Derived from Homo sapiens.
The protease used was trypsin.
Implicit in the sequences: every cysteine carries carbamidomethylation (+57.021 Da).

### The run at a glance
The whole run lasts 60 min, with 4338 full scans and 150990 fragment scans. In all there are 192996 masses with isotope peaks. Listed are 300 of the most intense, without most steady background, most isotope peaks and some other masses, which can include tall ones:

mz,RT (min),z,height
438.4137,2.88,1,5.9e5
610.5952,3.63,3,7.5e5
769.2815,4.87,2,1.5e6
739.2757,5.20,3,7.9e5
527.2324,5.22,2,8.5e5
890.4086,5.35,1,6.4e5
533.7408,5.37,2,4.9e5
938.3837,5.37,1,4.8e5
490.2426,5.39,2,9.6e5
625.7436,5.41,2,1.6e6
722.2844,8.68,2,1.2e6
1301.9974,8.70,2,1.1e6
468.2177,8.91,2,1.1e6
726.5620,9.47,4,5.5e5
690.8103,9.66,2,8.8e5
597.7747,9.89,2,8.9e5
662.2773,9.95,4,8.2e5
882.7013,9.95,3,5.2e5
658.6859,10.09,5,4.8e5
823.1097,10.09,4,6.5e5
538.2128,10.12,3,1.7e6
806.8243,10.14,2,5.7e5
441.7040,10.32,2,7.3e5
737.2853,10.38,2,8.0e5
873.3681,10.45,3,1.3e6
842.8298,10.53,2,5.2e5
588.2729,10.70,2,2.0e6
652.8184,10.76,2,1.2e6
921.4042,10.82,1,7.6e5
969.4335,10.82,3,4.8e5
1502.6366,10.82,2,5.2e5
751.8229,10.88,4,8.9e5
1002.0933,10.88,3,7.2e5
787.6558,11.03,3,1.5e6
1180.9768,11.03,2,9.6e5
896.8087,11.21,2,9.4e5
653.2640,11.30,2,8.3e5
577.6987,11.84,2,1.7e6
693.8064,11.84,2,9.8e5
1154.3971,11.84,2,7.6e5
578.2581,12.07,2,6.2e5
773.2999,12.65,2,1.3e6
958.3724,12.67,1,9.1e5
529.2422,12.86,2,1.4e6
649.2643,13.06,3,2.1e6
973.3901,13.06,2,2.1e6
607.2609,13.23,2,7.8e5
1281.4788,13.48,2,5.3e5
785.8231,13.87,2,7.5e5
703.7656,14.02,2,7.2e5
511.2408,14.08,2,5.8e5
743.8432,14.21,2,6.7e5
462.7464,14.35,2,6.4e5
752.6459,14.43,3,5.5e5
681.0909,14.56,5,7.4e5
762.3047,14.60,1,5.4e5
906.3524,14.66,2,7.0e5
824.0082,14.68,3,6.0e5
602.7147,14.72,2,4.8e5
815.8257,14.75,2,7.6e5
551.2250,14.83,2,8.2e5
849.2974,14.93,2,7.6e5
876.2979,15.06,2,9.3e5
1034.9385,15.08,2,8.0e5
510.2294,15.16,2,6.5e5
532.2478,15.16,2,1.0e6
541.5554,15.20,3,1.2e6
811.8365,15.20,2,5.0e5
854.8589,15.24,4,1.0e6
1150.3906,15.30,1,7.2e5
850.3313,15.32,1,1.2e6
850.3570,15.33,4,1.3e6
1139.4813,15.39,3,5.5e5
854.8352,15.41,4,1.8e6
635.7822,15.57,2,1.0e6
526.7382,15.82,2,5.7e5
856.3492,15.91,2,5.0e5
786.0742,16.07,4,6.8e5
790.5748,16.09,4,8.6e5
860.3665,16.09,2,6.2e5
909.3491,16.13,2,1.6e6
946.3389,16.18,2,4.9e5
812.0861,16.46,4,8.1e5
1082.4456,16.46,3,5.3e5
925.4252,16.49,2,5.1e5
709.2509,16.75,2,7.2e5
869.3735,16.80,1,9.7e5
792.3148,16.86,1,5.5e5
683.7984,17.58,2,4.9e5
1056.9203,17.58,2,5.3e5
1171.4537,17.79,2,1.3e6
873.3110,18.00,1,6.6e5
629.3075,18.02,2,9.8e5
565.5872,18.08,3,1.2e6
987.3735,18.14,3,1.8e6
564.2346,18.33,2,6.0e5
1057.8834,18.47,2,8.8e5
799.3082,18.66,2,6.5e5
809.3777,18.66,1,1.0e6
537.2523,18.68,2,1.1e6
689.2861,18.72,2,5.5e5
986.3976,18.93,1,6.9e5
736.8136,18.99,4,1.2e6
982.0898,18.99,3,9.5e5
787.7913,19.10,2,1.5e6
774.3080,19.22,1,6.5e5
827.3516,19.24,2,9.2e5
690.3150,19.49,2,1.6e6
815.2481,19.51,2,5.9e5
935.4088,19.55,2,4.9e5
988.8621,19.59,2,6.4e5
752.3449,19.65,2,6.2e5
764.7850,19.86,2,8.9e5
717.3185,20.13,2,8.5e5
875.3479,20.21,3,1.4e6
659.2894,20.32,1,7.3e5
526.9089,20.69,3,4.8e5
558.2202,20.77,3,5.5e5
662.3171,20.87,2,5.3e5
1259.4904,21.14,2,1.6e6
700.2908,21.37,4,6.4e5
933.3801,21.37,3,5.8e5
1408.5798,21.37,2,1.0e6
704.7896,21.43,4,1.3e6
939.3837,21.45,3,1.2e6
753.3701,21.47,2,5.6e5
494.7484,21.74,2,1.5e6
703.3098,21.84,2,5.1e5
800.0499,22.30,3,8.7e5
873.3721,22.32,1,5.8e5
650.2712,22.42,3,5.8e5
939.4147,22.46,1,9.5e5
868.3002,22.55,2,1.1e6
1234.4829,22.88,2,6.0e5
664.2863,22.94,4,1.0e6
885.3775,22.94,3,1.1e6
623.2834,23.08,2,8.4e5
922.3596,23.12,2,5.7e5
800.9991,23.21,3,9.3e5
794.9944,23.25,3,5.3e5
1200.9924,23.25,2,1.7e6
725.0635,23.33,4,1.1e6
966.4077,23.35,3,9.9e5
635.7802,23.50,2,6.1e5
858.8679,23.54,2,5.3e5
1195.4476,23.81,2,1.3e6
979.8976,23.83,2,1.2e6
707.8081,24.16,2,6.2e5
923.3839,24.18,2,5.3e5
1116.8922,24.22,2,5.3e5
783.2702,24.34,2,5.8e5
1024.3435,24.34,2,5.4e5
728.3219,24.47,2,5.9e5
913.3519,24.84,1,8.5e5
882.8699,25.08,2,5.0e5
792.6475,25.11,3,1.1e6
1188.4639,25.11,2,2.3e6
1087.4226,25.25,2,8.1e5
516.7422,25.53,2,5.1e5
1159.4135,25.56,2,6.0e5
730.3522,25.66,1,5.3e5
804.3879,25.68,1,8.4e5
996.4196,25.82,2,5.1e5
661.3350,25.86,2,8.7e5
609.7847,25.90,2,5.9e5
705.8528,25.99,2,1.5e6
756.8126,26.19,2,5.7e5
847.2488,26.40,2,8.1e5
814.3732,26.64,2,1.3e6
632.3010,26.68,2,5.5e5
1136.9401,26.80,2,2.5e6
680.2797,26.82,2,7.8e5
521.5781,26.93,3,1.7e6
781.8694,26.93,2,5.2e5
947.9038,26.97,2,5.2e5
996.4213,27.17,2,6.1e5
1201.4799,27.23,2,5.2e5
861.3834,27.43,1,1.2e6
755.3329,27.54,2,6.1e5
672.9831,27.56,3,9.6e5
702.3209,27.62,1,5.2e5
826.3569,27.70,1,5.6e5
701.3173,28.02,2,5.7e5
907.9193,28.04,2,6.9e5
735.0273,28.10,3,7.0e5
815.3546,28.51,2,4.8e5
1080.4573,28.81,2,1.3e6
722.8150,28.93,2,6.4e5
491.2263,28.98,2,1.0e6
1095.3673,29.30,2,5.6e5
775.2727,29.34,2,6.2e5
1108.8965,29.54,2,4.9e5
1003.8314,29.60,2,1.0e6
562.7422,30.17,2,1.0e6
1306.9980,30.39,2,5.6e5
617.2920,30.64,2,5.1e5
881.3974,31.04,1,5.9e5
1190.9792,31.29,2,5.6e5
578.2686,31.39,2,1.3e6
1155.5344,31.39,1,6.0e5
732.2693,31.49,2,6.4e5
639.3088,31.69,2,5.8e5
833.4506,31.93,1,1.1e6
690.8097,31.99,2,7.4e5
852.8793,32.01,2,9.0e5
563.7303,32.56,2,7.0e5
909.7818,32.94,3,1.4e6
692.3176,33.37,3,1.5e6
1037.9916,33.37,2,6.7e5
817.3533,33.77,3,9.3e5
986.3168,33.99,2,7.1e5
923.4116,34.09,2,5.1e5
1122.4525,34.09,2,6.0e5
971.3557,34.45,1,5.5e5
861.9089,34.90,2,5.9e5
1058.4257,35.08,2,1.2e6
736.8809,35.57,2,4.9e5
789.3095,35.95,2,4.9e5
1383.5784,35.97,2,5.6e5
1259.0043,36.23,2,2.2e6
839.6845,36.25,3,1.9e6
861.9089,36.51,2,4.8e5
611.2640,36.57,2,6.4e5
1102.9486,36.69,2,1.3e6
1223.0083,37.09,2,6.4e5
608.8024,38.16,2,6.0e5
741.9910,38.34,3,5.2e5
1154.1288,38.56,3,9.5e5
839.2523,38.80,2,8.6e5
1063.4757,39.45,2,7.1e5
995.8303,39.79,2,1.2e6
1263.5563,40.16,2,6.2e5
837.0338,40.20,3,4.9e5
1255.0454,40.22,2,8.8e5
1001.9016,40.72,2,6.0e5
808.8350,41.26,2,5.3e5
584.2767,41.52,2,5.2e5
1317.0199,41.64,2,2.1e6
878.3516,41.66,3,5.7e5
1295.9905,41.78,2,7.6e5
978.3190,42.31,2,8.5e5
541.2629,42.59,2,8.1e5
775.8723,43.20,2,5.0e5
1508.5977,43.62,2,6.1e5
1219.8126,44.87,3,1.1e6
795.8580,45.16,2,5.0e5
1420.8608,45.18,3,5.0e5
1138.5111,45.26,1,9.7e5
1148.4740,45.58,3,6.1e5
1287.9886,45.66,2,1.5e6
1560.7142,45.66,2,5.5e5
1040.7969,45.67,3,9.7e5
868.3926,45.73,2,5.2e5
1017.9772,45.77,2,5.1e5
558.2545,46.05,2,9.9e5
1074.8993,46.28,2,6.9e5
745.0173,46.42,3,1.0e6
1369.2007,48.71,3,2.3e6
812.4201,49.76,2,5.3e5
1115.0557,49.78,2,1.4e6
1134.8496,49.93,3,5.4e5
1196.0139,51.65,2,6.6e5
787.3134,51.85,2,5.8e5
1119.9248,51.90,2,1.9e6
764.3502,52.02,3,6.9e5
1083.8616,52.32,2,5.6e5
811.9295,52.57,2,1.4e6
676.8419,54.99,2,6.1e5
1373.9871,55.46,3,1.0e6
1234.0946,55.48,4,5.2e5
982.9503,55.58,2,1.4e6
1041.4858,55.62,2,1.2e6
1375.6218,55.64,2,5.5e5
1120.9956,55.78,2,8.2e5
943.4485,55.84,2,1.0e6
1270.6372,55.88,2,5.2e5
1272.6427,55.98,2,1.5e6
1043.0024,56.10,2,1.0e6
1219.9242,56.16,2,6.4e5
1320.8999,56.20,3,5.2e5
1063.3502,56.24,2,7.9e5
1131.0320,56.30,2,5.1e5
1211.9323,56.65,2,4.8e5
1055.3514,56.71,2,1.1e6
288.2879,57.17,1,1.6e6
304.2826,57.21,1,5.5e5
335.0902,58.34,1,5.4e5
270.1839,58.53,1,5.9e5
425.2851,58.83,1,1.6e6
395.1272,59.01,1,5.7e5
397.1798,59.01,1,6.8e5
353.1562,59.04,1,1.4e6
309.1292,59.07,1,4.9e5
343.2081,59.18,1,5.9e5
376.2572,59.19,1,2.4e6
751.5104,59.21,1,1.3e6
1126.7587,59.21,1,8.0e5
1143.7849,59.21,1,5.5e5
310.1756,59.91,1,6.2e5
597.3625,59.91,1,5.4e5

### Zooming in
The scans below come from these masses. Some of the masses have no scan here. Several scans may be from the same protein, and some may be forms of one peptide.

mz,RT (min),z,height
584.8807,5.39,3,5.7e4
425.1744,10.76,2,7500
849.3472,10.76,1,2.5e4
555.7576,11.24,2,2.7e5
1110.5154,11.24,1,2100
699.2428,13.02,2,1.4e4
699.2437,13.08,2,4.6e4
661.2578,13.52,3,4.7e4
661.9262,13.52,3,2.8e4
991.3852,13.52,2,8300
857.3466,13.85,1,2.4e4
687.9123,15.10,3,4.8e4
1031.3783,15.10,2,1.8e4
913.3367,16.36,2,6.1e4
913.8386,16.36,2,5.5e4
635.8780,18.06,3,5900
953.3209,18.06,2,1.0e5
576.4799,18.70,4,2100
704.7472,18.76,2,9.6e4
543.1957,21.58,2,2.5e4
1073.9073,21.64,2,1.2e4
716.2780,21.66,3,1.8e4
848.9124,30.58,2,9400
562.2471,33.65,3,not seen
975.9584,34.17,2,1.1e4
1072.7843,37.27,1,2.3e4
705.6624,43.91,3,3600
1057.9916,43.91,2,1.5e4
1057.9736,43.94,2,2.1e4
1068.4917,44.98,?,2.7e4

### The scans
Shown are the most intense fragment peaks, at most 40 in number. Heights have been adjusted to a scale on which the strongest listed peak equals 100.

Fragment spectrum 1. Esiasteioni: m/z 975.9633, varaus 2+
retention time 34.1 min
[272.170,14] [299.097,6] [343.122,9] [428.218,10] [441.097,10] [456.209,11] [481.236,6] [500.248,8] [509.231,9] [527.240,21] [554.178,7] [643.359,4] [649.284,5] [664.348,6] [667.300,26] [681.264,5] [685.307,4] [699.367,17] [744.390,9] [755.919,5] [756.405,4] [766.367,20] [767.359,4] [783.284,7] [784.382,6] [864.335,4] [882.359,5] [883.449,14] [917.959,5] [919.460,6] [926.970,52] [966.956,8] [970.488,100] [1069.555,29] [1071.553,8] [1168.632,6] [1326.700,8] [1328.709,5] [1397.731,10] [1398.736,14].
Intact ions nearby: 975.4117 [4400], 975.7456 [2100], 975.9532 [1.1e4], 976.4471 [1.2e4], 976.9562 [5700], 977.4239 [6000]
Annotation: y2 272.170 | y5 643.359 | y6 744.390 | y8 970.488 | y9 1069.555 | y10 1168.632 | y12 1326.700 | y13 1397.731 | y13^2+ 699.367 | y14^2+ 755.919 | b4 441.097 | b5 554.178 | b8 783.284 | b9 882.359 | b4-H3PO4 343.122 | b5-H3PO4 456.209 | b6-H3PO4 527.240 | b8-H3PO4 685.307 | b9-H3PO4 784.382 | b9-H2O 864.335 | b10-H3PO4 883.449 | b15-NH3^2+ 767.359 | p-H3PO4^2+ 926.970 | p-H2O^2+ 966.956 | y13 iso1 1398.736
Possible peptides:
* ST(ph)GDIAGTVVPETNKEPR | 0.65
* S(ph)TGDIAGTVVPETNKEPR | 0.30
Source protein: Tight junction protein 2 (TJP2, Q9UDY2)

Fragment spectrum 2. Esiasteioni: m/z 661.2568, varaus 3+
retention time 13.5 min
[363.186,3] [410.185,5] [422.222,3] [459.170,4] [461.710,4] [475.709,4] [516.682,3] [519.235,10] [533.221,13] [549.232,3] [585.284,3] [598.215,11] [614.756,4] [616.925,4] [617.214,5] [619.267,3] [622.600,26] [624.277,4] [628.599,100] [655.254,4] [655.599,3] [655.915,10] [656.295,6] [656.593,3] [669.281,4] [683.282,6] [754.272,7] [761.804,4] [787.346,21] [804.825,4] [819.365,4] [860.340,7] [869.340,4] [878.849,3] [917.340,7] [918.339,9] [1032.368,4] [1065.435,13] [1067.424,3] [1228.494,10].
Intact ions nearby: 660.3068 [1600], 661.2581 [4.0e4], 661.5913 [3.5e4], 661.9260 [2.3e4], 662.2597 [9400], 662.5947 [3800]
Annotation: y3 363.186 | y5 617.214 | y6 754.272 | y7 917.340 | y7^2+ 459.170 | y8 1032.368 | y8^2+ 516.682 | y9^2+ 598.215 | b3 422.222 | b4 585.284 | b6 787.346 | b7^2+ 475.709 | b8 1065.435 | b8^2+ 533.221 | b9 1228.494 | b9^2+ 614.756 | b10^2+ 683.282 | b14^2+ 918.339 | y5-H3PO4 519.235 | y6-H3PO4 656.295 | y7-H3PO4 819.365 | y7-H3PO4^2+ 410.185 | y9-H3PO4^2+ 549.232 | b13-H3PO4^2+ 804.825 | b14-H3PO4^2+ 869.340 | p-H3PO4^3+ 628.599 | p-H2O^3+ 655.254
Possible peptides:
* RHQYSDYDYHSS(ph)SEK | 0.50
* RHQYSDYDYHS(ph)SSEK | 0.35
* RHQYSDYDYHSSS(ph)EK | 0.10
Source protein: Tight junction protein 2 (TJP2, Q9UDY2)

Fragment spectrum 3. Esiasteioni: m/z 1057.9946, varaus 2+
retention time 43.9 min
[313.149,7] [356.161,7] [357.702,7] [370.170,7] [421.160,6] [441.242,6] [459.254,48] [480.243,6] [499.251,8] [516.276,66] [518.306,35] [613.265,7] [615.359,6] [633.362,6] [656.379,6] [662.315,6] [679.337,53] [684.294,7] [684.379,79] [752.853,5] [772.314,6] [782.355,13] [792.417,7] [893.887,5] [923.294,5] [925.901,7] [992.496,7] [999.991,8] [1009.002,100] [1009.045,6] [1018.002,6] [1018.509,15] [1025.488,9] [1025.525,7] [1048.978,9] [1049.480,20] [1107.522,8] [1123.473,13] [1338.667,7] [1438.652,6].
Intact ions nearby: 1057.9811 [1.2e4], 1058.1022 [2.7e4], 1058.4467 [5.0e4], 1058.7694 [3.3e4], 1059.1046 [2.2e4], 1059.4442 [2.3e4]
Annotation: y4 459.254 | y5 516.276 | y6 679.337 | y7 792.417 | y9 992.496 | y10 1107.522 | b4 518.306 | b5 615.359 | b6 782.355 | b9 1123.473 | y4-H2O 441.242 | y5-NH3 499.251 | y6-NH3 662.315 | b6-H3PO4 684.379 | b9-H3PO4 1025.488 | b12-H3PO4 1338.667 | b16-NH3^2+ 925.901 | p-H3PO4^2+ 1009.002 | p-H2O^2+ 1048.978 | p-NH3^2+ 1049.480 | internal-PNT 313.149 | internal-GPNT 370.170 | internal-RPS(ph) 421.160
Possible peptides:
* TFLRPS(ph)PEDEAIYGPNTK | 0.99
Source protein: Tight junction protein 2 (TJP2, Q9UDY2)

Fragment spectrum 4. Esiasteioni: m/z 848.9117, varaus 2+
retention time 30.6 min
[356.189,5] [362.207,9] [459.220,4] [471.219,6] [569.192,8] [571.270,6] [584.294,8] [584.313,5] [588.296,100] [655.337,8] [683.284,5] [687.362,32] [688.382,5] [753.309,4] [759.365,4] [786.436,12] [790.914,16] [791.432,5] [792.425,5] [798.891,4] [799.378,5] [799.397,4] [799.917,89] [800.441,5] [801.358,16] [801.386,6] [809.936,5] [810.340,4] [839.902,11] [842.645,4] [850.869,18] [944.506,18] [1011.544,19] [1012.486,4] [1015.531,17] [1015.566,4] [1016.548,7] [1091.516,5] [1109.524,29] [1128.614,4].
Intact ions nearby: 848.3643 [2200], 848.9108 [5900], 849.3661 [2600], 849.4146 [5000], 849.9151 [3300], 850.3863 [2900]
Annotation: y3 362.207 | y5 588.296 | y6 687.362 | y7 786.436 | y9 944.506 | y10 1015.531 | y11 1128.614 | b5 569.192 | b7 753.309 | b8 810.340 | b11 1109.524 | y5-NH3 571.270 | b4-H3PO4 356.189 | b5-H3PO4 471.219 | b6-H3PO4 584.313 | b7-H3PO4 655.337 | b11-H3PO4 1011.544 | b11-H2O 1091.516 | p-H3PO4^2+ 799.917 | p-H2O^2+ 839.902
Possible peptides:
* KS(ph)TGDIAGTVVPETNK | 0.75
* KST(ph)GDIAGTVVPETNK | 0.25
Source protein: Tight junction protein 2 (TJP2, Q9UDY2)

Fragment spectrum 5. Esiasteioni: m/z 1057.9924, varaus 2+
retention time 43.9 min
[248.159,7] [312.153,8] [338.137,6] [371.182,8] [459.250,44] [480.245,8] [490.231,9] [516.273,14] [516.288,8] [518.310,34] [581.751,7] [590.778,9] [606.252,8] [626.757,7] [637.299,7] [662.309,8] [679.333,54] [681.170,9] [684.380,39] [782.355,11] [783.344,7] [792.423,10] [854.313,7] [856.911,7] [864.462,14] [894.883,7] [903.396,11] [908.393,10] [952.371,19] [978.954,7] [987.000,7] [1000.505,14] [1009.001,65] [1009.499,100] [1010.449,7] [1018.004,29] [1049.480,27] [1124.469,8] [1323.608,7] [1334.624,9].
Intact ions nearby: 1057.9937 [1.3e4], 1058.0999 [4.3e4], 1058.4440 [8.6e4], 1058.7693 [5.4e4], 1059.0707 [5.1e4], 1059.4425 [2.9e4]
The same precursor as scan 3 and at about the same time. Recurring here: that scan's b4, b6, y4, y5, y6 and y7.
Annotation: y2 248.159 | y4 459.250 | y5 516.273 | y6 679.333 | y7 792.423 | b4 518.310 | b6 782.355 | b10^2+ 626.757 | y6-NH3 662.309 | b6-H3PO4 684.380 | p-H3PO4^2+ 1009.001 | p-NH3^2+ 1049.480 | p-H3PO4^2+ iso1 1009.499
Possible peptides:
* TFLRPS(ph)PEDEAIYGPNTK | 0.90
Source protein: Tight junction protein 2 (TJP2, Q9UDY2)

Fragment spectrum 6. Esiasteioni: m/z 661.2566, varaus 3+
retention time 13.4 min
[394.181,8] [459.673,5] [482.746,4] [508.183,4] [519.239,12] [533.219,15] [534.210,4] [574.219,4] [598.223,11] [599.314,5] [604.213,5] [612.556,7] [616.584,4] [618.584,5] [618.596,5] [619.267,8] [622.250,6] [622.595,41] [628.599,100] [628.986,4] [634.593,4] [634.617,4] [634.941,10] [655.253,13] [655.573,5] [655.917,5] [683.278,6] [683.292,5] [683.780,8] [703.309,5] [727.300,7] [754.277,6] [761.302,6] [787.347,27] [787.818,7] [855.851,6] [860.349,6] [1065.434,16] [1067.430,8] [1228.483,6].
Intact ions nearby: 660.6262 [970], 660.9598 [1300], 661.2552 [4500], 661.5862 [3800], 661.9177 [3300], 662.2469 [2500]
Annotation: y6 754.277 | y9^2+ 598.223 | b6 787.347 | b6^2+ 394.181 | b8 1065.434 | b8^2+ 533.219 | b9 1228.483 | b10^2+ 683.278 | y5-H3PO4 519.239 | y8-NH3^2+ 508.183 | b12-H3PO4^2+ 761.302 | p-H3PO4^3+ 628.599 | p-H2O^3+ 655.253 | b10^2+ iso1 683.780
Possible peptides:
* RHQYSDYDYHSS(ph)SEK | 0.40
* RHQYSDYDYHS(ph)SSEK | 0.30
* RHQYSDYDYHSSS(ph)EK | 0.20
Source protein: Tight junction protein 2 (TJP2, Q9UDY2)

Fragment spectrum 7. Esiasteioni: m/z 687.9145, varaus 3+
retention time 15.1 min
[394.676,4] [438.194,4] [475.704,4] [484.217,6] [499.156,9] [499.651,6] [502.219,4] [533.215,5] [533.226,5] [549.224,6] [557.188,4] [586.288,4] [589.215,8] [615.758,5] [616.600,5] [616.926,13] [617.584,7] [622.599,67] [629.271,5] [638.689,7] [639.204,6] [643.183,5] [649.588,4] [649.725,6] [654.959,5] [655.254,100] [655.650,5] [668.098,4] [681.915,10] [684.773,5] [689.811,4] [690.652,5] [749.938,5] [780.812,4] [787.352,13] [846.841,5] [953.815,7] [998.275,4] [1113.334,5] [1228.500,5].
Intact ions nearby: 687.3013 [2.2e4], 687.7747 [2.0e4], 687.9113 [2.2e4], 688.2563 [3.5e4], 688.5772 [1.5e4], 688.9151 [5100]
Annotation: y7^2+ 499.156 | b6 787.352 | b7^2+ 475.704 | b8^2+ 533.226 | b9 1228.500 | y9-H3PO4^2+ 589.215 | p-H3PO4^3+ 655.254 | p-H2O^3+ 681.915 | internal-DYDY 557.188
Possible peptides:
* RHQYSDYDYHS(ph)S(ph)SEK | 0.35
* RHQYSDYDYHS(ph)SS(ph)EK | 0.20
* RHQYSDYDYHSS(ph)S(ph)EK | 0.15
* another sequence or form | 0.30
Source protein: Tight junction protein 2 (TJP2, Q9UDY2), if the peptide is right

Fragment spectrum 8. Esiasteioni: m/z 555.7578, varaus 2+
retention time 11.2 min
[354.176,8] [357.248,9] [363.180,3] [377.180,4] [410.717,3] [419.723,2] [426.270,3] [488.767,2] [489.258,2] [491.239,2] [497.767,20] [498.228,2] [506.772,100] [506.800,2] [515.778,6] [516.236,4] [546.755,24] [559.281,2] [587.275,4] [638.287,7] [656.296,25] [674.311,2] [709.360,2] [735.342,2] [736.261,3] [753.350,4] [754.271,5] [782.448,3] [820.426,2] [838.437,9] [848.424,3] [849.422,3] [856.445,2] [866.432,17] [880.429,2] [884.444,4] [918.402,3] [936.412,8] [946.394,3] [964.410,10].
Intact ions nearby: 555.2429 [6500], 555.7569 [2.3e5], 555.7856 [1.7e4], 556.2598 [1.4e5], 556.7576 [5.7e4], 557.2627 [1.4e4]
Annotation: y3 357.248 | y7 880.429 | y8^2+ 491.239 | b4 516.236 | b5 587.275 | b6 754.271 | b8 964.410 | y4-H3PO4 426.270 | y7-H3PO4 782.448 | b4-H2O 498.228 | b6-H3PO4 656.296 | b6-H2O 736.261 | b7-H3PO4 753.350 | b7-H3PO4^2+ 377.180 | b8-H3PO4 866.432 | b8-H2O 946.394 | a5 559.281 | a8 936.412 | p-H3PO4^2+ 506.772 | p-H2O^2+ 546.755
Possible peptides:
* ETERAS(ph)PIK | 0.99
Source protein: Microtubule-associated protein 4 (MAP4, P27816)

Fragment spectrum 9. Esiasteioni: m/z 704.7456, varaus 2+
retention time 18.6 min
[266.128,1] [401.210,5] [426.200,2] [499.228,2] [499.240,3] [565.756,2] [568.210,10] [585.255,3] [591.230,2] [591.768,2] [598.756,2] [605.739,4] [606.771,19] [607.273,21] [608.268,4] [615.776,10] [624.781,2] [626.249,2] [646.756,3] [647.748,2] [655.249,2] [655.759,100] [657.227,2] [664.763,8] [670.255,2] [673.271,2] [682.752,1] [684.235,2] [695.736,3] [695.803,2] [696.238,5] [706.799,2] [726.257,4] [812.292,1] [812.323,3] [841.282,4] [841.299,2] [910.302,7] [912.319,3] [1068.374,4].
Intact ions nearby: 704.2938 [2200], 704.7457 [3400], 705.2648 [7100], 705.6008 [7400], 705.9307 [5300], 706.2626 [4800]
Annotation: y3 401.210 | y4 568.210 | b5 726.257 | b6 841.282 | y5-H3PO4 585.255 | y8-NH3 1068.374 | b4-H3PO4 499.240 | b7-H3PO4 910.302 | p-H3PO4^2+ 655.759 | p-H2O^2+ 695.736 | p-NH3^2+ 696.238
Possible peptides:
* S(ph)RSWEDS(ph)PER | 0.55
* SRS(ph)WEDS(ph)PER | 0.35
Source protein: Tight junction protein 2 (TJP2, Q9UDY2)

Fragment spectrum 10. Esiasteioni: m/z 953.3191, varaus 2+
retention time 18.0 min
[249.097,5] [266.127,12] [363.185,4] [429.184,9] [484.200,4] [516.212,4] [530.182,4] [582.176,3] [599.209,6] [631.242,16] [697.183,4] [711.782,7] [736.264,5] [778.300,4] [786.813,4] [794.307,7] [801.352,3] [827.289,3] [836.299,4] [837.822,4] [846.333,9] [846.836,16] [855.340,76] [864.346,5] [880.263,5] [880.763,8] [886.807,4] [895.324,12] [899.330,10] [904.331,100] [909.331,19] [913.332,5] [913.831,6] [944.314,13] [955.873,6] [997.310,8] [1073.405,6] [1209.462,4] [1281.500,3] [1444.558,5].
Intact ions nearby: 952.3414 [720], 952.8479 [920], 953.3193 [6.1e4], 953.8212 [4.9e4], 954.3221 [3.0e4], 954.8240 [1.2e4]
Annotation: y3 363.185 | y4 530.182 | y5 697.183 | y7 997.310 | b2 266.127 | b3 429.184 | b4 516.212 | b5 631.242 | b6 794.307 | b7 909.331 | b9 1209.462 | b13^2+ 880.263 | y5-H3PO4 599.209 | y6-H3PO4 736.264 | y7-H3PO4 899.330 | b2-NH3 249.097 | p-H3PO4^2+ 904.331 | p-H2O^2+ 944.314 | b13^2+ iso1 880.763
Possible peptides:
* HQYSDYDYHS(ph)S(ph)SEK | 0.90
* HQYSDYDYHS(ph)SS(ph)EK | 0.05
Source protein: Tight junction protein 2 (TJP2, Q9UDY2)

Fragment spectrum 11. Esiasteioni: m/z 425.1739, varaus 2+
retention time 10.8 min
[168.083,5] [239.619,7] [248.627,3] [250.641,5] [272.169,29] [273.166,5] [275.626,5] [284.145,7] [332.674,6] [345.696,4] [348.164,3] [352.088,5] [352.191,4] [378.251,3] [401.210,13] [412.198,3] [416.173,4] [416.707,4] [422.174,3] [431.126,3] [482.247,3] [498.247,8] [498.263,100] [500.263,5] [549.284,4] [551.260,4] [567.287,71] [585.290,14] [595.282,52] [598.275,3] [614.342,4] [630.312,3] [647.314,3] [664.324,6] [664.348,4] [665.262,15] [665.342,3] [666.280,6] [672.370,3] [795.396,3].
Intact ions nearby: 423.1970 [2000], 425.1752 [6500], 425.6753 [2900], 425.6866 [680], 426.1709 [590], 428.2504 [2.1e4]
Annotation: y2 272.169 | y3 401.210 | y4 498.263 | y5 665.262 | b3 352.088 | y5-H3PO4 567.287 | y5-H3PO4^2+ 284.145 | y6-H3PO4 664.348 | y6-H3PO4^2+ 332.674 | b4-H2O 431.126 | p-H2O^2+ 416.173
Possible peptides:
* SPS(ph)PEPR | 0.95
Source protein: Tight junction protein 2 (TJP2, Q9UDY2)

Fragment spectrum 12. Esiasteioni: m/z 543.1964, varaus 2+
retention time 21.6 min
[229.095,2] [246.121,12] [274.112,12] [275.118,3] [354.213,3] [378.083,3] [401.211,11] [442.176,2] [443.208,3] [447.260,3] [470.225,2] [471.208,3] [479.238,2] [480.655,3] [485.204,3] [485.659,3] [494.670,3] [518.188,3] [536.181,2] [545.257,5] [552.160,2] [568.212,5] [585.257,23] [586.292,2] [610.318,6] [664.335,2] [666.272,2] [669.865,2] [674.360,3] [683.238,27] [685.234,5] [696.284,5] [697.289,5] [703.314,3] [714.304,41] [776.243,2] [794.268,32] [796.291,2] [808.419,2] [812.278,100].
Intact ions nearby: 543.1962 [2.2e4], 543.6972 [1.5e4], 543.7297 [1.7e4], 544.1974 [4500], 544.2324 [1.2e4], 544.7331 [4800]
Annotation: y3 401.211 | y4 568.212 | y5 683.238 | y6 812.278 | b4 518.188 | y5-H3PO4 585.257 | y6-H3PO4 714.304 | y6-H2O 794.268 | a2 246.121
Possible peptides:
* SWEDS(ph)PER | 0.99
Source protein: Tight junction protein 2 (TJP2, Q9UDY2)

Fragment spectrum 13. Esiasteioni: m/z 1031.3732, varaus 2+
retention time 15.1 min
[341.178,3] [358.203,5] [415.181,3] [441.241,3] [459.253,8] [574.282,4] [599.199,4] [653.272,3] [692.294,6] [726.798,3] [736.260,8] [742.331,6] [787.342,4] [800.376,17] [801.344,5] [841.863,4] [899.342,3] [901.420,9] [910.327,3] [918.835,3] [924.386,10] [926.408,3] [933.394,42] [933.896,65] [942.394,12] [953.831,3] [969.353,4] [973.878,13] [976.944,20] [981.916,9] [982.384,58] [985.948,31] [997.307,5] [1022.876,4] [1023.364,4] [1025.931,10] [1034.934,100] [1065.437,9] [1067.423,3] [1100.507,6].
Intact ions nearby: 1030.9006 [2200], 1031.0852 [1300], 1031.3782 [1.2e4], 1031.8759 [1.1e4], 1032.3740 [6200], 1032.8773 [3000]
Annotation: y7 997.307 | b6 787.342 | b8 1065.437 | b11^2+ 726.798 | y5-H3PO4 599.199 | y6-H3PO4 736.260 | y7-H3PO4 899.342 | b7-NH3 933.394 | p-H3PO4^2+ 982.384 | p-NH3^2+ 1022.876
Possible peptides:
* RHQYSDYDYHSS(ph)S(ph)EK | 0.45
* RHQYSDYDYHS(ph)S(ph)SEK | 0.15
* RHQYSDYDYHS(ph)SS(ph)EK | 0.15
* another sequence or form | 0.25
Source protein: Tight junction protein 2 (TJP2, Q9UDY2), if the peptide is right

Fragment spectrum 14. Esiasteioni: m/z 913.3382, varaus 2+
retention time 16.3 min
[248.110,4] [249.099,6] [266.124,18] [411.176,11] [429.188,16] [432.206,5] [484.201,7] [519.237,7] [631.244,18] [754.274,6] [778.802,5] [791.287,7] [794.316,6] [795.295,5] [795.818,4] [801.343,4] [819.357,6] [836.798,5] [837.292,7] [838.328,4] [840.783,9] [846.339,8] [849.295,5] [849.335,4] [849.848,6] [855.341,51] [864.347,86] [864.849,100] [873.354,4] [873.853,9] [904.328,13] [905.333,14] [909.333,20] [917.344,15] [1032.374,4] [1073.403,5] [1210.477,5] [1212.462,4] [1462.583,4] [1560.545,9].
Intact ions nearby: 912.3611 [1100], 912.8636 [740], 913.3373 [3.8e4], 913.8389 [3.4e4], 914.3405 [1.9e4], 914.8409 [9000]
Annotation: y6 754.274 | y7 917.344 | y8 1032.374 | y12 1560.545 | b2 266.124 | b3 429.188 | b5 631.244 | b6 794.316 | b7 909.333 | y4-H3PO4 432.206 | y5-H3PO4 519.237 | y7-H3PO4 819.357 | y12-H3PO4 1462.583 | y13-H3PO4^2+ 795.818 | b2-H2O 248.110 | b2-NH3 249.099 | b3-H2O 411.176 | b13-H3PO4^2+ 791.287 | p-H3PO4^2+ 864.347 | p-H2O^2+ 904.328 | p-H3PO4^2+ iso1 864.849
Possible peptides:
* HQYSDYDYHSS(ph)SEK | 0.45
* HQYSDYDYHSSS(ph)EK | 0.40
* HQYSDYDYHS(ph)SSEK | 0.15
Source protein: Tight junction protein 2 (TJP2, Q9UDY2)

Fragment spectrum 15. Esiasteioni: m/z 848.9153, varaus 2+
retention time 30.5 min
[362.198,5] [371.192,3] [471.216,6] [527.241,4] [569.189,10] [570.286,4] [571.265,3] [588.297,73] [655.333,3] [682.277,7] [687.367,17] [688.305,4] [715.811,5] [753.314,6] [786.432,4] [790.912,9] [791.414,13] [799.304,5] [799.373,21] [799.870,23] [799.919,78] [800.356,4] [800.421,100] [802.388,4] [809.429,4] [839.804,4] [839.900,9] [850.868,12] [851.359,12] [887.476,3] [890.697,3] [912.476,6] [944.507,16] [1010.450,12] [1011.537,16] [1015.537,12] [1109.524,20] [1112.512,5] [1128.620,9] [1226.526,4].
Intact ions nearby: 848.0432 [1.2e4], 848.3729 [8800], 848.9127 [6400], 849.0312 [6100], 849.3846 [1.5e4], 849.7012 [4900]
Annotation: y3 362.198 | y5 588.297 | y6 687.367 | y7 786.432 | y8 887.476 | y9 944.507 | y10 1015.537 | y11 1128.620 | b5 569.189 | b6 682.277 | b7 753.314 | b10 1010.450 | b11 1109.524 | y5-H2O 570.286 | y5-NH3 571.265 | b5-H3PO4 471.216 | b7-H3PO4 655.333 | b10-H3PO4 912.476 | b11-H3PO4 1011.537 | p-H3PO4^2+ 799.919 | p-H2O^2+ 839.900 | p-H3PO4^2+ iso1 800.421
Possible peptides:
* KS(ph)TGDIAGTVVPETNK | 0.70
* KST(ph)GDIAGTVVPETNK | 0.25
Source protein: Tight junction protein 2 (TJP2, Q9UDY2)

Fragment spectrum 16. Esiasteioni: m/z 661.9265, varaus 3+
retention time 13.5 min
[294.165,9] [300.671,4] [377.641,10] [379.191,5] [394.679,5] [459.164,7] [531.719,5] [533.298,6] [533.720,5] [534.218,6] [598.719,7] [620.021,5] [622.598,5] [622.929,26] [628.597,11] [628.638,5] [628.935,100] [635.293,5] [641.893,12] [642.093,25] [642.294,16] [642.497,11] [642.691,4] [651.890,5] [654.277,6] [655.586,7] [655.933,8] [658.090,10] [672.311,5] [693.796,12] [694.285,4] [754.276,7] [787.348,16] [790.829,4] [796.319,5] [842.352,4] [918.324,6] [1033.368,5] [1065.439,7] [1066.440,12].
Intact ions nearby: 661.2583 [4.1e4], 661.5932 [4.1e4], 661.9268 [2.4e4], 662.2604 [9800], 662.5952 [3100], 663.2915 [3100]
Annotation: y6 754.276 | y6^2+ 377.641 | b2 294.165 | b5 672.311 | b6 787.348 | b8 1065.439 | b14^2+ 918.324 | p-H3PO4^3+ 628.597 | p-NH3^3+ 655.586 | p-H3PO4^3+ iso1 628.935 | b8 iso1 1066.440
Possible peptides:
* RHQYSDYDYHSS(ph)SEK selected as M+2 | 0.30
* RHQYSDYDYHS(ph)SSEK selected as M+2 | 0.25
* RHQYSDYDYHSSS(ph)EK selected as M+2 | 0.10
* another sequence or form | 0.35
Source protein: Tight junction protein 2 (TJP2, Q9UDY2), if the peptide is right

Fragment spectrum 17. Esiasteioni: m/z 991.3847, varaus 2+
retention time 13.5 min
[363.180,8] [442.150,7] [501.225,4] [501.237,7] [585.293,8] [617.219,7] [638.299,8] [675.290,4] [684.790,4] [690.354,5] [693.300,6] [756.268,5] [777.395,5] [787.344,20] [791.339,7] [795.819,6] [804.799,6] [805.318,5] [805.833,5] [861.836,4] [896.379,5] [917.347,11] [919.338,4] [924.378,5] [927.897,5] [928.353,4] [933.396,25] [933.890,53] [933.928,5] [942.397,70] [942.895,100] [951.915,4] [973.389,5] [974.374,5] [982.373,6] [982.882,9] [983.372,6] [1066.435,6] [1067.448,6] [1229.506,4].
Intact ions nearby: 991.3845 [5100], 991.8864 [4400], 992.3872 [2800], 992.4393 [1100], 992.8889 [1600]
Annotation: y5 617.219 | y7 917.347 | b4 585.293 | b6 787.344 | y13-H3PO4^2+ 795.819 | b7-NH3 933.396 | p-H3PO4^2+ 942.397 | p-H2O^2+ 982.373 | p-NH3^2+ 982.882 | p-H3PO4^2+ iso1 942.895
Possible peptides:
* RHQYSDYDYHS(ph)SSEK | 0.30
* RHQYSDYDYHSS(ph)SEK | 0.30
* RHQYSDYDYHSSS(ph)EK | 0.20
* RHQYSDYDY(ph)HSSSEK | 0.05
Source protein: Tight junction protein 2 (TJP2, Q9UDY2)

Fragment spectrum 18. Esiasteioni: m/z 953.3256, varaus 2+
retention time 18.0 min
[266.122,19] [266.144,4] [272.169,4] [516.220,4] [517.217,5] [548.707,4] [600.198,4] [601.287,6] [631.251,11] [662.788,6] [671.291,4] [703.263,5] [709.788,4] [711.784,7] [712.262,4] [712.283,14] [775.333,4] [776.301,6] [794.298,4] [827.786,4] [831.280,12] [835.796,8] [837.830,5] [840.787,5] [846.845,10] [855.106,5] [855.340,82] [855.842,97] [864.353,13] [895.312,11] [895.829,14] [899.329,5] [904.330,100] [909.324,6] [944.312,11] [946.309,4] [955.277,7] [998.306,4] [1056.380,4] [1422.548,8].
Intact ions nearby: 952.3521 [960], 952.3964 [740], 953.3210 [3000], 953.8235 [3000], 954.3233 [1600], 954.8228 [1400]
Annotation: b2 266.122 | b4 516.220 | b5 631.251 | b6 794.298 | b7 909.324 | y5-NH3 600.198 | y7-H3PO4 899.329 | y13-H3PO4^2+ 835.796 | b6-H2O 776.301 | b13-H3PO4^2+ 831.280 | p-H3PO4^2+ 904.330 | p-H2O^2+ 944.312
Possible peptides:
* HQYSDYDY(ph)HSS(ph)SEK | 0.30
* HQYSDYDY(ph)HSSS(ph)EK | 0.30
* HQYSDYDY(ph)HS(ph)SSEK | 0.20
* HQYSDYDYHS(ph)S(ph)SEK | 0.05
* another sequence or form | 0.15
Source protein: Tight junction protein 2 (TJP2, Q9UDY2)

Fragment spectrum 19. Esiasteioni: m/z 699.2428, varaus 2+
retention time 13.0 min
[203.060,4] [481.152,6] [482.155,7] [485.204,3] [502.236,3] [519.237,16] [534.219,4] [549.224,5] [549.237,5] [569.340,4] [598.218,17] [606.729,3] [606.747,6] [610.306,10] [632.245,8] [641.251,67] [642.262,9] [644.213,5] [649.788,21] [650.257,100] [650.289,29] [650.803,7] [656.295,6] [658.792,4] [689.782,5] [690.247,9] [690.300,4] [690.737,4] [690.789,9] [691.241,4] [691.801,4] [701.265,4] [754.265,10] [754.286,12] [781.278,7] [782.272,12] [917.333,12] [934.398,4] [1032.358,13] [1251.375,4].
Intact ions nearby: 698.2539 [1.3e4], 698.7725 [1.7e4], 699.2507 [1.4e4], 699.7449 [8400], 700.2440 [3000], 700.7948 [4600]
Annotation: y6 754.265 | y7 917.333 | y8 1032.358 | y9^2+ 598.218 | b4 481.152 | b5 644.213 | b6 781.278 | b10 1251.375 | y5-H3PO4 519.237 | y6-H3PO4 656.295 | y8-H3PO4 934.398 | y9-H3PO4^2+ 549.224 | y10-H3PO4^2+ 606.747 | p-H3PO4^2+ 650.257 | p-H2O^2+ 690.247 | p-NH3^2+ 690.737 | p-NH3^2+ iso1 691.241
Possible peptides:
* SDYDYHSS(ph)SEK | 0.45
* SDYDYHS(ph)SSEK | 0.35
* SDYDYHSSS(ph)EK | 0.20
Source protein: Tight junction protein 2 (TJP2, Q9UDY2)

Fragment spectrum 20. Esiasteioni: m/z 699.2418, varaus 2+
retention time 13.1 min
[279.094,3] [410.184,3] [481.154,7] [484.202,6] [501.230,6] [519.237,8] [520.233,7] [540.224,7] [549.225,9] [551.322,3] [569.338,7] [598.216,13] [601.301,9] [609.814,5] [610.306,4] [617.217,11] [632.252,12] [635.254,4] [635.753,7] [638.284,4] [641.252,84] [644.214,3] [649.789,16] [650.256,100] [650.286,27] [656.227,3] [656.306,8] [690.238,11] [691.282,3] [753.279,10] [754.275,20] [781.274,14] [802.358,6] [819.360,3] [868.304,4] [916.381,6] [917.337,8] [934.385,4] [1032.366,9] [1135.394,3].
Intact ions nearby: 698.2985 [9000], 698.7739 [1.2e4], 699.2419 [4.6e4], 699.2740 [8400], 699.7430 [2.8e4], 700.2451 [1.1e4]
Annotation: y5 617.217 | y6 754.275 | y7 917.337 | y8 1032.366 | y9^2+ 598.216 | b4 481.154 | b5 644.214 | b6 781.274 | b7 868.304 | y5-H3PO4 519.237 | y6-H3PO4 656.306 | y7-H3PO4 819.360 | y7-H3PO4^2+ 410.184 | y8-H3PO4 934.385 | y9-H3PO4^2+ 549.225 | a6 753.279 | p-H3PO4^2+ 650.256 | p-H2O^2+ 690.238 | internal-DY 279.094
Possible peptides:
* SDYDYHSS(ph)SEK | 0.50
* SDYDYHSSS(ph)EK | 0.45
Source protein: Tight junction protein 2 (TJP2, Q9UDY2)

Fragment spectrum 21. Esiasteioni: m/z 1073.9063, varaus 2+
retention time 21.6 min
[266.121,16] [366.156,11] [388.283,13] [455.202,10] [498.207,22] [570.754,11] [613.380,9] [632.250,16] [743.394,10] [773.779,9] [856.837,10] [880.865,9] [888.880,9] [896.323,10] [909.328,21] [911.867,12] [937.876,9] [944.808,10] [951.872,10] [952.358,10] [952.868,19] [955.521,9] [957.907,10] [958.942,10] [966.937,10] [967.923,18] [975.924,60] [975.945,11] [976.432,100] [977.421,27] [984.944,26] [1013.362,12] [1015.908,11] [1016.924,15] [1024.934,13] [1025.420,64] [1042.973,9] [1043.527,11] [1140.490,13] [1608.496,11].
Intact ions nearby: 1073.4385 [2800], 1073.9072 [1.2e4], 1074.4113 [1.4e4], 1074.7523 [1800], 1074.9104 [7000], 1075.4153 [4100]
Annotation: b2 266.121 | b7 909.328 | y9-H3PO4 1140.490 | y9-H3PO4^2+ 570.754 | b4-H2O 498.207 | b15-H3PO4^2+ 951.872 | p-H3PO4^2+ 1024.934
Possible peptides:
* HQYSDYDYHS(ph)SS(ph)EKLK | 0.15
* HQYSDYDYHSS(ph)S(ph)EKLK | 0.15
* HQYSDYDYHS(ph)S(ph)SEKLK | 0.15
* another sequence or form | 0.55
Source protein: Tight junction protein 2 (TJP2, Q9UDY2), if the peptide is right

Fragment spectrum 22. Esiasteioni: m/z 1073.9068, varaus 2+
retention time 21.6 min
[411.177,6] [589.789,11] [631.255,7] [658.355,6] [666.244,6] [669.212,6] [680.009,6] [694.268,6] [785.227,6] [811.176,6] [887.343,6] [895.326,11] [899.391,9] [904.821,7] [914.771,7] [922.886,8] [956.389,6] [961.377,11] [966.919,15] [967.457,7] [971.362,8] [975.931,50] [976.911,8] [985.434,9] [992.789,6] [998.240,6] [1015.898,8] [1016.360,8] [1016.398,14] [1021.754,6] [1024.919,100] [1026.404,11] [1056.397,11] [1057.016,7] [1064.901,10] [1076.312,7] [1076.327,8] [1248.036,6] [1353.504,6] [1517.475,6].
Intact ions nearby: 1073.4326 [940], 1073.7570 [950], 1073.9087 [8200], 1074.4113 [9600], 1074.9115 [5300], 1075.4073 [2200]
Annotation: y10 1353.504 | b5 631.255 | y15-H3PO4^2+ 956.389 | b3-H2O 411.177 | b14-H3PO4^2+ 895.326 | p-H3PO4^2+ 1024.919 | p-H2O^2+ 1064.901
Possible peptides:
* HQYSDYDY(ph)HSS(ph)SEKLK | 0.20
* HQYSDYDY(ph)HSSS(ph)EKLK | 0.20
* HQYSDYDY(ph)HS(ph)SSEKLK | 0.15
* HQYSDYDYHS(ph)S(ph)SEKLK | 0.10
* another sequence or form | 0.35
Source protein: Tight junction protein 2 (TJP2, Q9UDY2), if the peptide is right

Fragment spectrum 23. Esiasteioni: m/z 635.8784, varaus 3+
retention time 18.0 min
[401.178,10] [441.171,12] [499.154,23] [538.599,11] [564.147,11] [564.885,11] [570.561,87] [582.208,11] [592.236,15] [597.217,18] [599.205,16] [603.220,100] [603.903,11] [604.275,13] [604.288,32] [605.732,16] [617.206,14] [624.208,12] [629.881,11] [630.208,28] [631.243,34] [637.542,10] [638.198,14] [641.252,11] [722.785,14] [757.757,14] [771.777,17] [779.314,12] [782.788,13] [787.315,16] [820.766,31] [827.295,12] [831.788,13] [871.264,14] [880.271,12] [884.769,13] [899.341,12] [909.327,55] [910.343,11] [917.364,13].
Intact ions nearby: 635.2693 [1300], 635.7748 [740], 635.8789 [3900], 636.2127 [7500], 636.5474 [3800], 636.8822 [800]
Annotation: y7^2+ 499.154 | y9^2+ 638.198 | y12^2+ 820.766 | b5 631.243 | b7 909.327 | b13^2+ 880.271 | y5-H3PO4 599.205 | y7-H3PO4 899.341 | y12-H3PO4^2+ 771.777 | b13-H2O^2+ 871.264 | p-H3PO4^3+ 603.220 | p-H2O^3+ 629.881 | p-NH3^3+ 630.208
Possible peptides:
* HQYSDYDYHS(ph)S(ph)SEK | 0.35
* HQYSDYDYHS(ph)SS(ph)EK | 0.25
* HQYSDYDYHSS(ph)S(ph)EK | 0.20
* another sequence or form | 0.20
Source protein: Tight junction protein 2 (TJP2, Q9UDY2), if the peptide is right

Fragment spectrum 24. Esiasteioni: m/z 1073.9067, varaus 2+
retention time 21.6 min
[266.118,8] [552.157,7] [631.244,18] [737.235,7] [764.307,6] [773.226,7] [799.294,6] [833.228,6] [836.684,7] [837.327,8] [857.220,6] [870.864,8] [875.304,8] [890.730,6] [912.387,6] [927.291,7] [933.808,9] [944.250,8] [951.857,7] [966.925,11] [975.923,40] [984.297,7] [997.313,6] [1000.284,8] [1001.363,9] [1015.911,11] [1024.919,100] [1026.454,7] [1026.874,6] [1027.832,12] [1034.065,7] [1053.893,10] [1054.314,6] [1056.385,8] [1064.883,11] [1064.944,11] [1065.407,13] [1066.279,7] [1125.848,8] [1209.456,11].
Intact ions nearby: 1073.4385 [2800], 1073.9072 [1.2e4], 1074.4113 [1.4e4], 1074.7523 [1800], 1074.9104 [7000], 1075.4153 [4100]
Annotation: b5 631.244 | b9 1209.456 | b15-H3PO4^2+ 951.857 | p-H3PO4^2+ 1024.919 | p-NH3^2+ 1065.407
Possible peptides:
* HQYSDYDYHSS(ph)S(ph)EKLK | 0.15
* HQYSDYDYHS(ph)S(ph)SEKLK | 0.10
* HQYSDYDYHS(ph)SS(ph)EKLK | 0.10
* HQYSDYDY(ph)HSSS(ph)EKLK | 0.05
* another sequence or form | 0.60
Source protein: Tight junction protein 2 (TJP2, Q9UDY2), if the peptide is right

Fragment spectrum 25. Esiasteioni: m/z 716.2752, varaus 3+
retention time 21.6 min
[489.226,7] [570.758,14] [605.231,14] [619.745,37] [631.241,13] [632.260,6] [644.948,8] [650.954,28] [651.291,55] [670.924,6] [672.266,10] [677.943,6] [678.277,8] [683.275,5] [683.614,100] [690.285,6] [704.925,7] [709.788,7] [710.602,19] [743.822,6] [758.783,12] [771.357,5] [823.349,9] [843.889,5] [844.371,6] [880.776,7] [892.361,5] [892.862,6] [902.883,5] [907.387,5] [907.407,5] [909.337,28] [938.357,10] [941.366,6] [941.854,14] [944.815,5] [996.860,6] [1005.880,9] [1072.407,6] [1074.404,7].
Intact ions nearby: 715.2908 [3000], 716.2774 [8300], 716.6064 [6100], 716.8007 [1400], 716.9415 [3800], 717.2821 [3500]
Annotation: y6 771.357 | y7 938.357 | y9^2+ 619.745 | y11^2+ 758.783 | y14^2+ 941.366 | b5 631.241 | b7 909.337 | b8 1072.407 | b9^2+ 605.231 | y8-H3PO4^2+ 489.226 | y9-H3PO4^2+ 570.758 | y14-H3PO4^2+ 892.361 | y15-NH3^2+ 996.860 | p-H3PO4^3+ 683.614 | p-NH3^3+ 710.602 | y14-H3PO4^2+ iso1 892.862
Possible peptides:
* HQYSDYDYHS(ph)SS(ph)EKLK | 0.45
* HQYSDYDYHS(ph)S(ph)SEKLK | 0.25
* HQYSDYDYHSS(ph)S(ph)EKLK | 0.20
Source protein: Tight junction protein 2 (TJP2, Q9UDY2)

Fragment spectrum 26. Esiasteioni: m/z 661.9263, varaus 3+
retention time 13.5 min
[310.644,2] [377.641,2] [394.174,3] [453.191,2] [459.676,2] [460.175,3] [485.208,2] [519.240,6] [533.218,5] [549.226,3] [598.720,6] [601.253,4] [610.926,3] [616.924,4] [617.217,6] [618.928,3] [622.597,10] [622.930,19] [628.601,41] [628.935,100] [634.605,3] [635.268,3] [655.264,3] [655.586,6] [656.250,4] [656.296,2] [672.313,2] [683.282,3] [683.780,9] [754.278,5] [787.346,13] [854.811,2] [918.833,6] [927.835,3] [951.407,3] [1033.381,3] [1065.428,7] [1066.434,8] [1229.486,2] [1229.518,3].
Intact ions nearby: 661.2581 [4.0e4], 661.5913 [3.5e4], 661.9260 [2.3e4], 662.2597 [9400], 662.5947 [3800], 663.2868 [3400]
Annotation: y5 617.217 | y6 754.278 | y6^2+ 377.641 | b5 672.313 | b6 787.346 | b6^2+ 394.174 | b8 1065.428 | b8^2+ 533.218 | b10^2+ 683.282 | y5-H3PO4 519.240 | y6-H3PO4 656.296 | y9-H3PO4^2+ 549.226 | p-H3PO4^3+ 628.601 | p-H2O^3+ 655.264 | p-NH3^3+ 655.586 | p-H3PO4^3+ iso1 628.935 | b10^2+ iso1 683.780 | b8 iso1 1066.434
Possible peptides:
* RHQYSDYDYHSSS(ph)EK selected as M+2 | 0.35
* RHQYSDYDYHSS(ph)SEK selected as M+2 | 0.35
* RHQYSDYDYHS(ph)SSEK selected as M+2 | 0.20
* another sequence or form | 0.10
Source protein: Tight junction protein 2 (TJP2, Q9UDY2)

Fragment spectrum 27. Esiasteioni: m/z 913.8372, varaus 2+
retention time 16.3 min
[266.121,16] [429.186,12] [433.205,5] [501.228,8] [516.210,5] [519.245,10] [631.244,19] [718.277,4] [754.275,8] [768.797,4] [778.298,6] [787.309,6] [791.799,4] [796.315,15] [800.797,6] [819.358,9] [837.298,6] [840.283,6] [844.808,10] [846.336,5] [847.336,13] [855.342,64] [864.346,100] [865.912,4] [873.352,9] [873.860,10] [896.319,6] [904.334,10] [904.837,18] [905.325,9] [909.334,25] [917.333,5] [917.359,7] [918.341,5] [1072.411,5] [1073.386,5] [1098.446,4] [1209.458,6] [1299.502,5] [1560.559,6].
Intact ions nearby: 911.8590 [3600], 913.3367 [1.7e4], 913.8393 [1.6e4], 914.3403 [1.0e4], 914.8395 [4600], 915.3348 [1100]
Annotation: y6 754.275 | y7 917.333 | y12 1560.559 | y13^2+ 844.808 | b2 266.121 | b3 429.186 | b5 631.244 | b7 909.334 | b9 1209.458 | b13^2+ 840.283 | y5-H3PO4 519.245 | y7-H3PO4 819.358 | y11-H3PO4 1299.502 | p-H3PO4^2+ 864.346 | p-H2O^2+ 904.334 | p-H2O^2+ iso1 904.837 | y7 iso1 918.341
Possible peptides:
* HQYSDYDYHSS(ph)SEK selected as M+1 | 0.40
* HQYSDYDYHSSS(ph)EK selected as M+1 | 0.30
* HQYSDYDYHS(ph)SSEK selected as M+1 | 0.25
Source protein: Tight junction protein 2 (TJP2, Q9UDY2)

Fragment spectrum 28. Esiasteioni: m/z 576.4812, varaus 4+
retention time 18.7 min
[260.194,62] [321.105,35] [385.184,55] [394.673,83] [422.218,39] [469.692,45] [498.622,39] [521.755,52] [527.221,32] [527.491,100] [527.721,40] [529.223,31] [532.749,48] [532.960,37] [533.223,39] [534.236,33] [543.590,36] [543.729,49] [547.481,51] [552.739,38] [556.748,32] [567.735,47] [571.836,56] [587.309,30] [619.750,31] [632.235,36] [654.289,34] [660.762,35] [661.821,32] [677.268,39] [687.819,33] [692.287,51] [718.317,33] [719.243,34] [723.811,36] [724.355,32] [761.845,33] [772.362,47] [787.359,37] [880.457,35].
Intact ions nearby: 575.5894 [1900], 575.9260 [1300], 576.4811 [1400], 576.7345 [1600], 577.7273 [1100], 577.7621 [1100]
Annotation: y2 260.194 | y7^2+ 469.692 | y9^2+ 619.750 | y10^2+ 677.268 | b3 422.218 | b6 787.359 | b8^2+ 533.223 | y8-H2O^2+ 529.223
Possible peptides:
* RHQYSDYDYHS(ph)SS(ph)EKLK | 0.25
* RHQYSDYDYHS(ph)S(ph)SEKLK | 0.20
* RHQYSDYDYHSS(ph)S(ph)EKLK | 0.15
* RHQYSDYDY(ph)HSSS(ph)EKLK | 0.10
* another sequence or form | 0.30
Source protein: Tight junction protein 2 (TJP2, Q9UDY2), if the peptide is right

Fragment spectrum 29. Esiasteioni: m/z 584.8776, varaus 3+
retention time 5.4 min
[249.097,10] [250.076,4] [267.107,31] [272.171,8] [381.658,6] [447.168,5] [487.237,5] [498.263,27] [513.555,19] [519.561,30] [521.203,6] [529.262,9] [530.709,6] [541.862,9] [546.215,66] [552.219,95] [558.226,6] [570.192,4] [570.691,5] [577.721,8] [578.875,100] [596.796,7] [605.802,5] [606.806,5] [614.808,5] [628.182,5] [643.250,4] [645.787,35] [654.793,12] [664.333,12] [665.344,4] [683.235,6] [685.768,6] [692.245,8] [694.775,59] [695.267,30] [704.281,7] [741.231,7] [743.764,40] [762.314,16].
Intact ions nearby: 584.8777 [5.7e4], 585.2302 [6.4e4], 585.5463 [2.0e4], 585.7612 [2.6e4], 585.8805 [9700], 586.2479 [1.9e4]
Annotation: y2 272.171 | y4 498.263 | y6 762.314 | y6^2+ 381.658 | y11^2+ 743.764 | y12^3+ 541.862 | b2 267.107 | b9^2+ 628.182 | b11^2+ 741.231 | y6-H3PO4 664.333 | y9-H3PO4^2+ 577.721 | y11-H3PO4^2+ 694.775 | b2-H2O 249.097 | b7-H3PO4^2+ 447.168 | b11-H3PO4^2+ 692.245 | p-H3PO4^3+ 552.219 | p-H2O^3+ 578.875
Possible peptides:
* EHPHS(ph)RS(ph)PS(ph)PEPR | 0.70
* another sequence or form | 0.30
Source protein: Tight junction protein 2 (TJP2, Q9UDY2), if the peptide is right

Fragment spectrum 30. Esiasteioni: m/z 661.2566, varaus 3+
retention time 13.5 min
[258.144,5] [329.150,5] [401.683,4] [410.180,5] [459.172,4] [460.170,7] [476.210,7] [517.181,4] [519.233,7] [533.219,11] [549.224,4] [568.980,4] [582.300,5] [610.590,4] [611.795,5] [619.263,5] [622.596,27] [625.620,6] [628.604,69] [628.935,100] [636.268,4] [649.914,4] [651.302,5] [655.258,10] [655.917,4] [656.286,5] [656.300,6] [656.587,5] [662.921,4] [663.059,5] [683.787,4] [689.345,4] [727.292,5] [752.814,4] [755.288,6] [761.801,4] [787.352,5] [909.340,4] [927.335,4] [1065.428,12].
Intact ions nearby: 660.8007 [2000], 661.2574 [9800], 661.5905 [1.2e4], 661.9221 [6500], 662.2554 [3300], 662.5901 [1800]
Annotation: y7^2+ 459.172 | b6 787.352 | b8 1065.428 | b8^2+ 533.219 | y2-H2O 258.144 | y5-H3PO4 519.233 | y6-H3PO4 656.300 | y7-H3PO4^2+ 410.180 | y9-H3PO4^2+ 549.224 | b14-H2O^2+ 909.340 | p-H3PO4^3+ 628.604 | p-H2O^3+ 655.258 | p-H3PO4^3+ iso1 628.935
Possible peptides:
* RHQYSDYDYHS(ph)SSEK | 0.40
* RHQYSDYDYHSS(ph)SEK | 0.25
* RHQYSDYDYHSSS(ph)EK | 0.25
Source protein: Tight junction protein 2 (TJP2, Q9UDY2)

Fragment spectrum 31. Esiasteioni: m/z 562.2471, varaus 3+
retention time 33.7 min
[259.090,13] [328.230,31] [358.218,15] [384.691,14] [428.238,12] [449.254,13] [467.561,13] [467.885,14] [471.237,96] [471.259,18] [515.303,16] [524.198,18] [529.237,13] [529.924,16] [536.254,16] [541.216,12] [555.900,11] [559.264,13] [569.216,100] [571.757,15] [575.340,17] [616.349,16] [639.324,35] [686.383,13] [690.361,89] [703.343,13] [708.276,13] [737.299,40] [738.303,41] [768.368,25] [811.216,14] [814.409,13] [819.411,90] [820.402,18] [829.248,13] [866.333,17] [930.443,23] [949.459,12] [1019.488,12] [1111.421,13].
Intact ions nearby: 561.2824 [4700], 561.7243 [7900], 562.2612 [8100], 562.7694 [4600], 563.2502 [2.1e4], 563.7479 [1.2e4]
Annotation: y5 575.340 | y6 690.361 | y7 819.411 | y9 1019.488 | b4 569.216 | b6 737.299 | b7 866.333 | y8-H2O 930.443 | b4-H3PO4 471.237 | b6-H3PO4 639.324 | b7-H3PO4 768.368 | b7-H3PO4^2+ 384.691 | a4 541.216 | internal-EE 259.090
Possible peptides:
* KCS(ph)LPAEEDSVLEK | 0.90
Source protein: Microtubule-associated protein 4 (MAP4, P27816)

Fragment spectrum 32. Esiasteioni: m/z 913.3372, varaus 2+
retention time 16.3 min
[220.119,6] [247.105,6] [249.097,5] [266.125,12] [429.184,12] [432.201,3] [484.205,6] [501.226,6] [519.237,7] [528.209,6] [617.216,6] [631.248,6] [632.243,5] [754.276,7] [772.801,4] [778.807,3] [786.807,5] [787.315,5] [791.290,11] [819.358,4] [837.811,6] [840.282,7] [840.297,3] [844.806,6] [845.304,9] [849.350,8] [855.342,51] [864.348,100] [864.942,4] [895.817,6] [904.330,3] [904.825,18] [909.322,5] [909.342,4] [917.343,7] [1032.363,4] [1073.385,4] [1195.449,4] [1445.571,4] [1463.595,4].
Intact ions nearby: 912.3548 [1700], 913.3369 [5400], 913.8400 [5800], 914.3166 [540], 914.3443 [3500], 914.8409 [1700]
Annotation: y5 617.216 | y6 754.276 | y7 917.343 | y8 1032.363 | y13^2+ 844.806 | b2 266.125 | b3 429.184 | b5 631.248 | b7 909.342 | b13^2+ 840.282 | y4-H3PO4 432.201 | y5-H3PO4 519.237 | y7-H3PO4 819.358 | b2-NH3 249.097 | b13-H3PO4^2+ 791.290 | p-H3PO4^2+ 864.348 | p-H2O^2+ 904.330 | p-NH3^2+ 904.825 | y13^2+ iso1 845.304
Possible peptides:
* HQYSDYDYHSS(ph)SEK | 0.45
* HQYSDYDYHSSS(ph)EK | 0.40
* HQYSDYDYHS(ph)SSEK | 0.15
Source protein: Tight junction protein 2 (TJP2, Q9UDY2)

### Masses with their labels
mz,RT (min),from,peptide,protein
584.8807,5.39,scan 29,EHPHS(ph)RS(ph)PS(ph)PEPR (uncertain),"TJP2, if the peptide is right"
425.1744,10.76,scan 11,SPS(ph)PEPR,TJP2
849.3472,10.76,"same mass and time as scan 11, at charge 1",SPS(ph)PEPR,TJP2
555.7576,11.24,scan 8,ETERAS(ph)PIK,MAP4
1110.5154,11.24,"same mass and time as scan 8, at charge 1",ETERAS(ph)PIK,MAP4
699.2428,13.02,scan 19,SDYDYHSS(ph)SEK (site uncertain),TJP2
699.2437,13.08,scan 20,SDYDYHSS(ph)SEK (site uncertain),TJP2
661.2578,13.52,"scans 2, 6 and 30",RHQYSDYDYHSS(ph)SEK (site uncertain),TJP2
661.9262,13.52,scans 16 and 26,RHQYSDYDYHSSS(ph)EK selected as M+2 (site uncertain),TJP2
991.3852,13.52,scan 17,RHQYSDYDYHS(ph)SSEK (site uncertain),TJP2
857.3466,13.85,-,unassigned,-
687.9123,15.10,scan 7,RHQYSDYDYHS(ph)S(ph)SEK (only a guess),"TJP2, if the peptide is right"
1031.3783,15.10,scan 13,RHQYSDYDYHSS(ph)S(ph)EK (only a guess),"TJP2, if the peptide is right"
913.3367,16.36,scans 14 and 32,HQYSDYDYHSS(ph)SEK (site uncertain),TJP2
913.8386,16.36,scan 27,HQYSDYDYHSS(ph)SEK selected as M+1 (site uncertain),TJP2
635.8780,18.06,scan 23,HQYSDYDYHS(ph)S(ph)SEK (only a guess),"TJP2, if the peptide is right"
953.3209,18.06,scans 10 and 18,HQYSDYDYHS(ph)S(ph)SEK (site uncertain),TJP2
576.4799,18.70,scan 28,RHQYSDYDYHS(ph)SS(ph)EKLK (only a guess),"TJP2, if the peptide is right"
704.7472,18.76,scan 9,S(ph)RSWEDS(ph)PER (site uncertain),TJP2
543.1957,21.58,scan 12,SWEDS(ph)PER,TJP2
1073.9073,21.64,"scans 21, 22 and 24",HQYSDYDY(ph)HSS(ph)SEKLK (only a guess),"TJP2, if the peptide is right"
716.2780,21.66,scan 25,HQYSDYDYHS(ph)SS(ph)EKLK (site uncertain),TJP2
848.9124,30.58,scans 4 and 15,KS(ph)TGDIAGTVVPETNK (site uncertain),TJP2
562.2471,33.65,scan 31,KCS(ph)LPAEEDSVLEK,MAP4
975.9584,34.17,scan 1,ST(ph)GDIAGTVVPETNKEPR (site uncertain),TJP2
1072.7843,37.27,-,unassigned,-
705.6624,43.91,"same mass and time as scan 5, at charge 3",TFLRPS(ph)PEDEAIYGPNTK,TJP2
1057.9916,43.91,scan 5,TFLRPS(ph)PEDEAIYGPNTK,TJP2
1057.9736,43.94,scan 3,TFLRPS(ph)PEDEAIYGPNTK,TJP2
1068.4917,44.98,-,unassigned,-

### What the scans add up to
- Scans 1, 2, 3, 4, 5, 6, 9, 10, 11, 12, 14, 15, 17, 18, 19, 20, 25, 26, 27, 30 and 32: 10 peptides of Tight junction protein 2 (TJP2, Q9UDY2). These scans cover residues 168-177, 294-300, 420-436, 460-478 and 494-511 of its 1190 residues. Scans 7, 13, 16, 21, 22, 23, 24, 28 and 29 may belong here too.
- Scans 8 and 31: 2 peptides of Microtubule-associated protein 4 (MAP4, P27816). These scans cover residues 353-361 and 634-647 of its 1152 residues.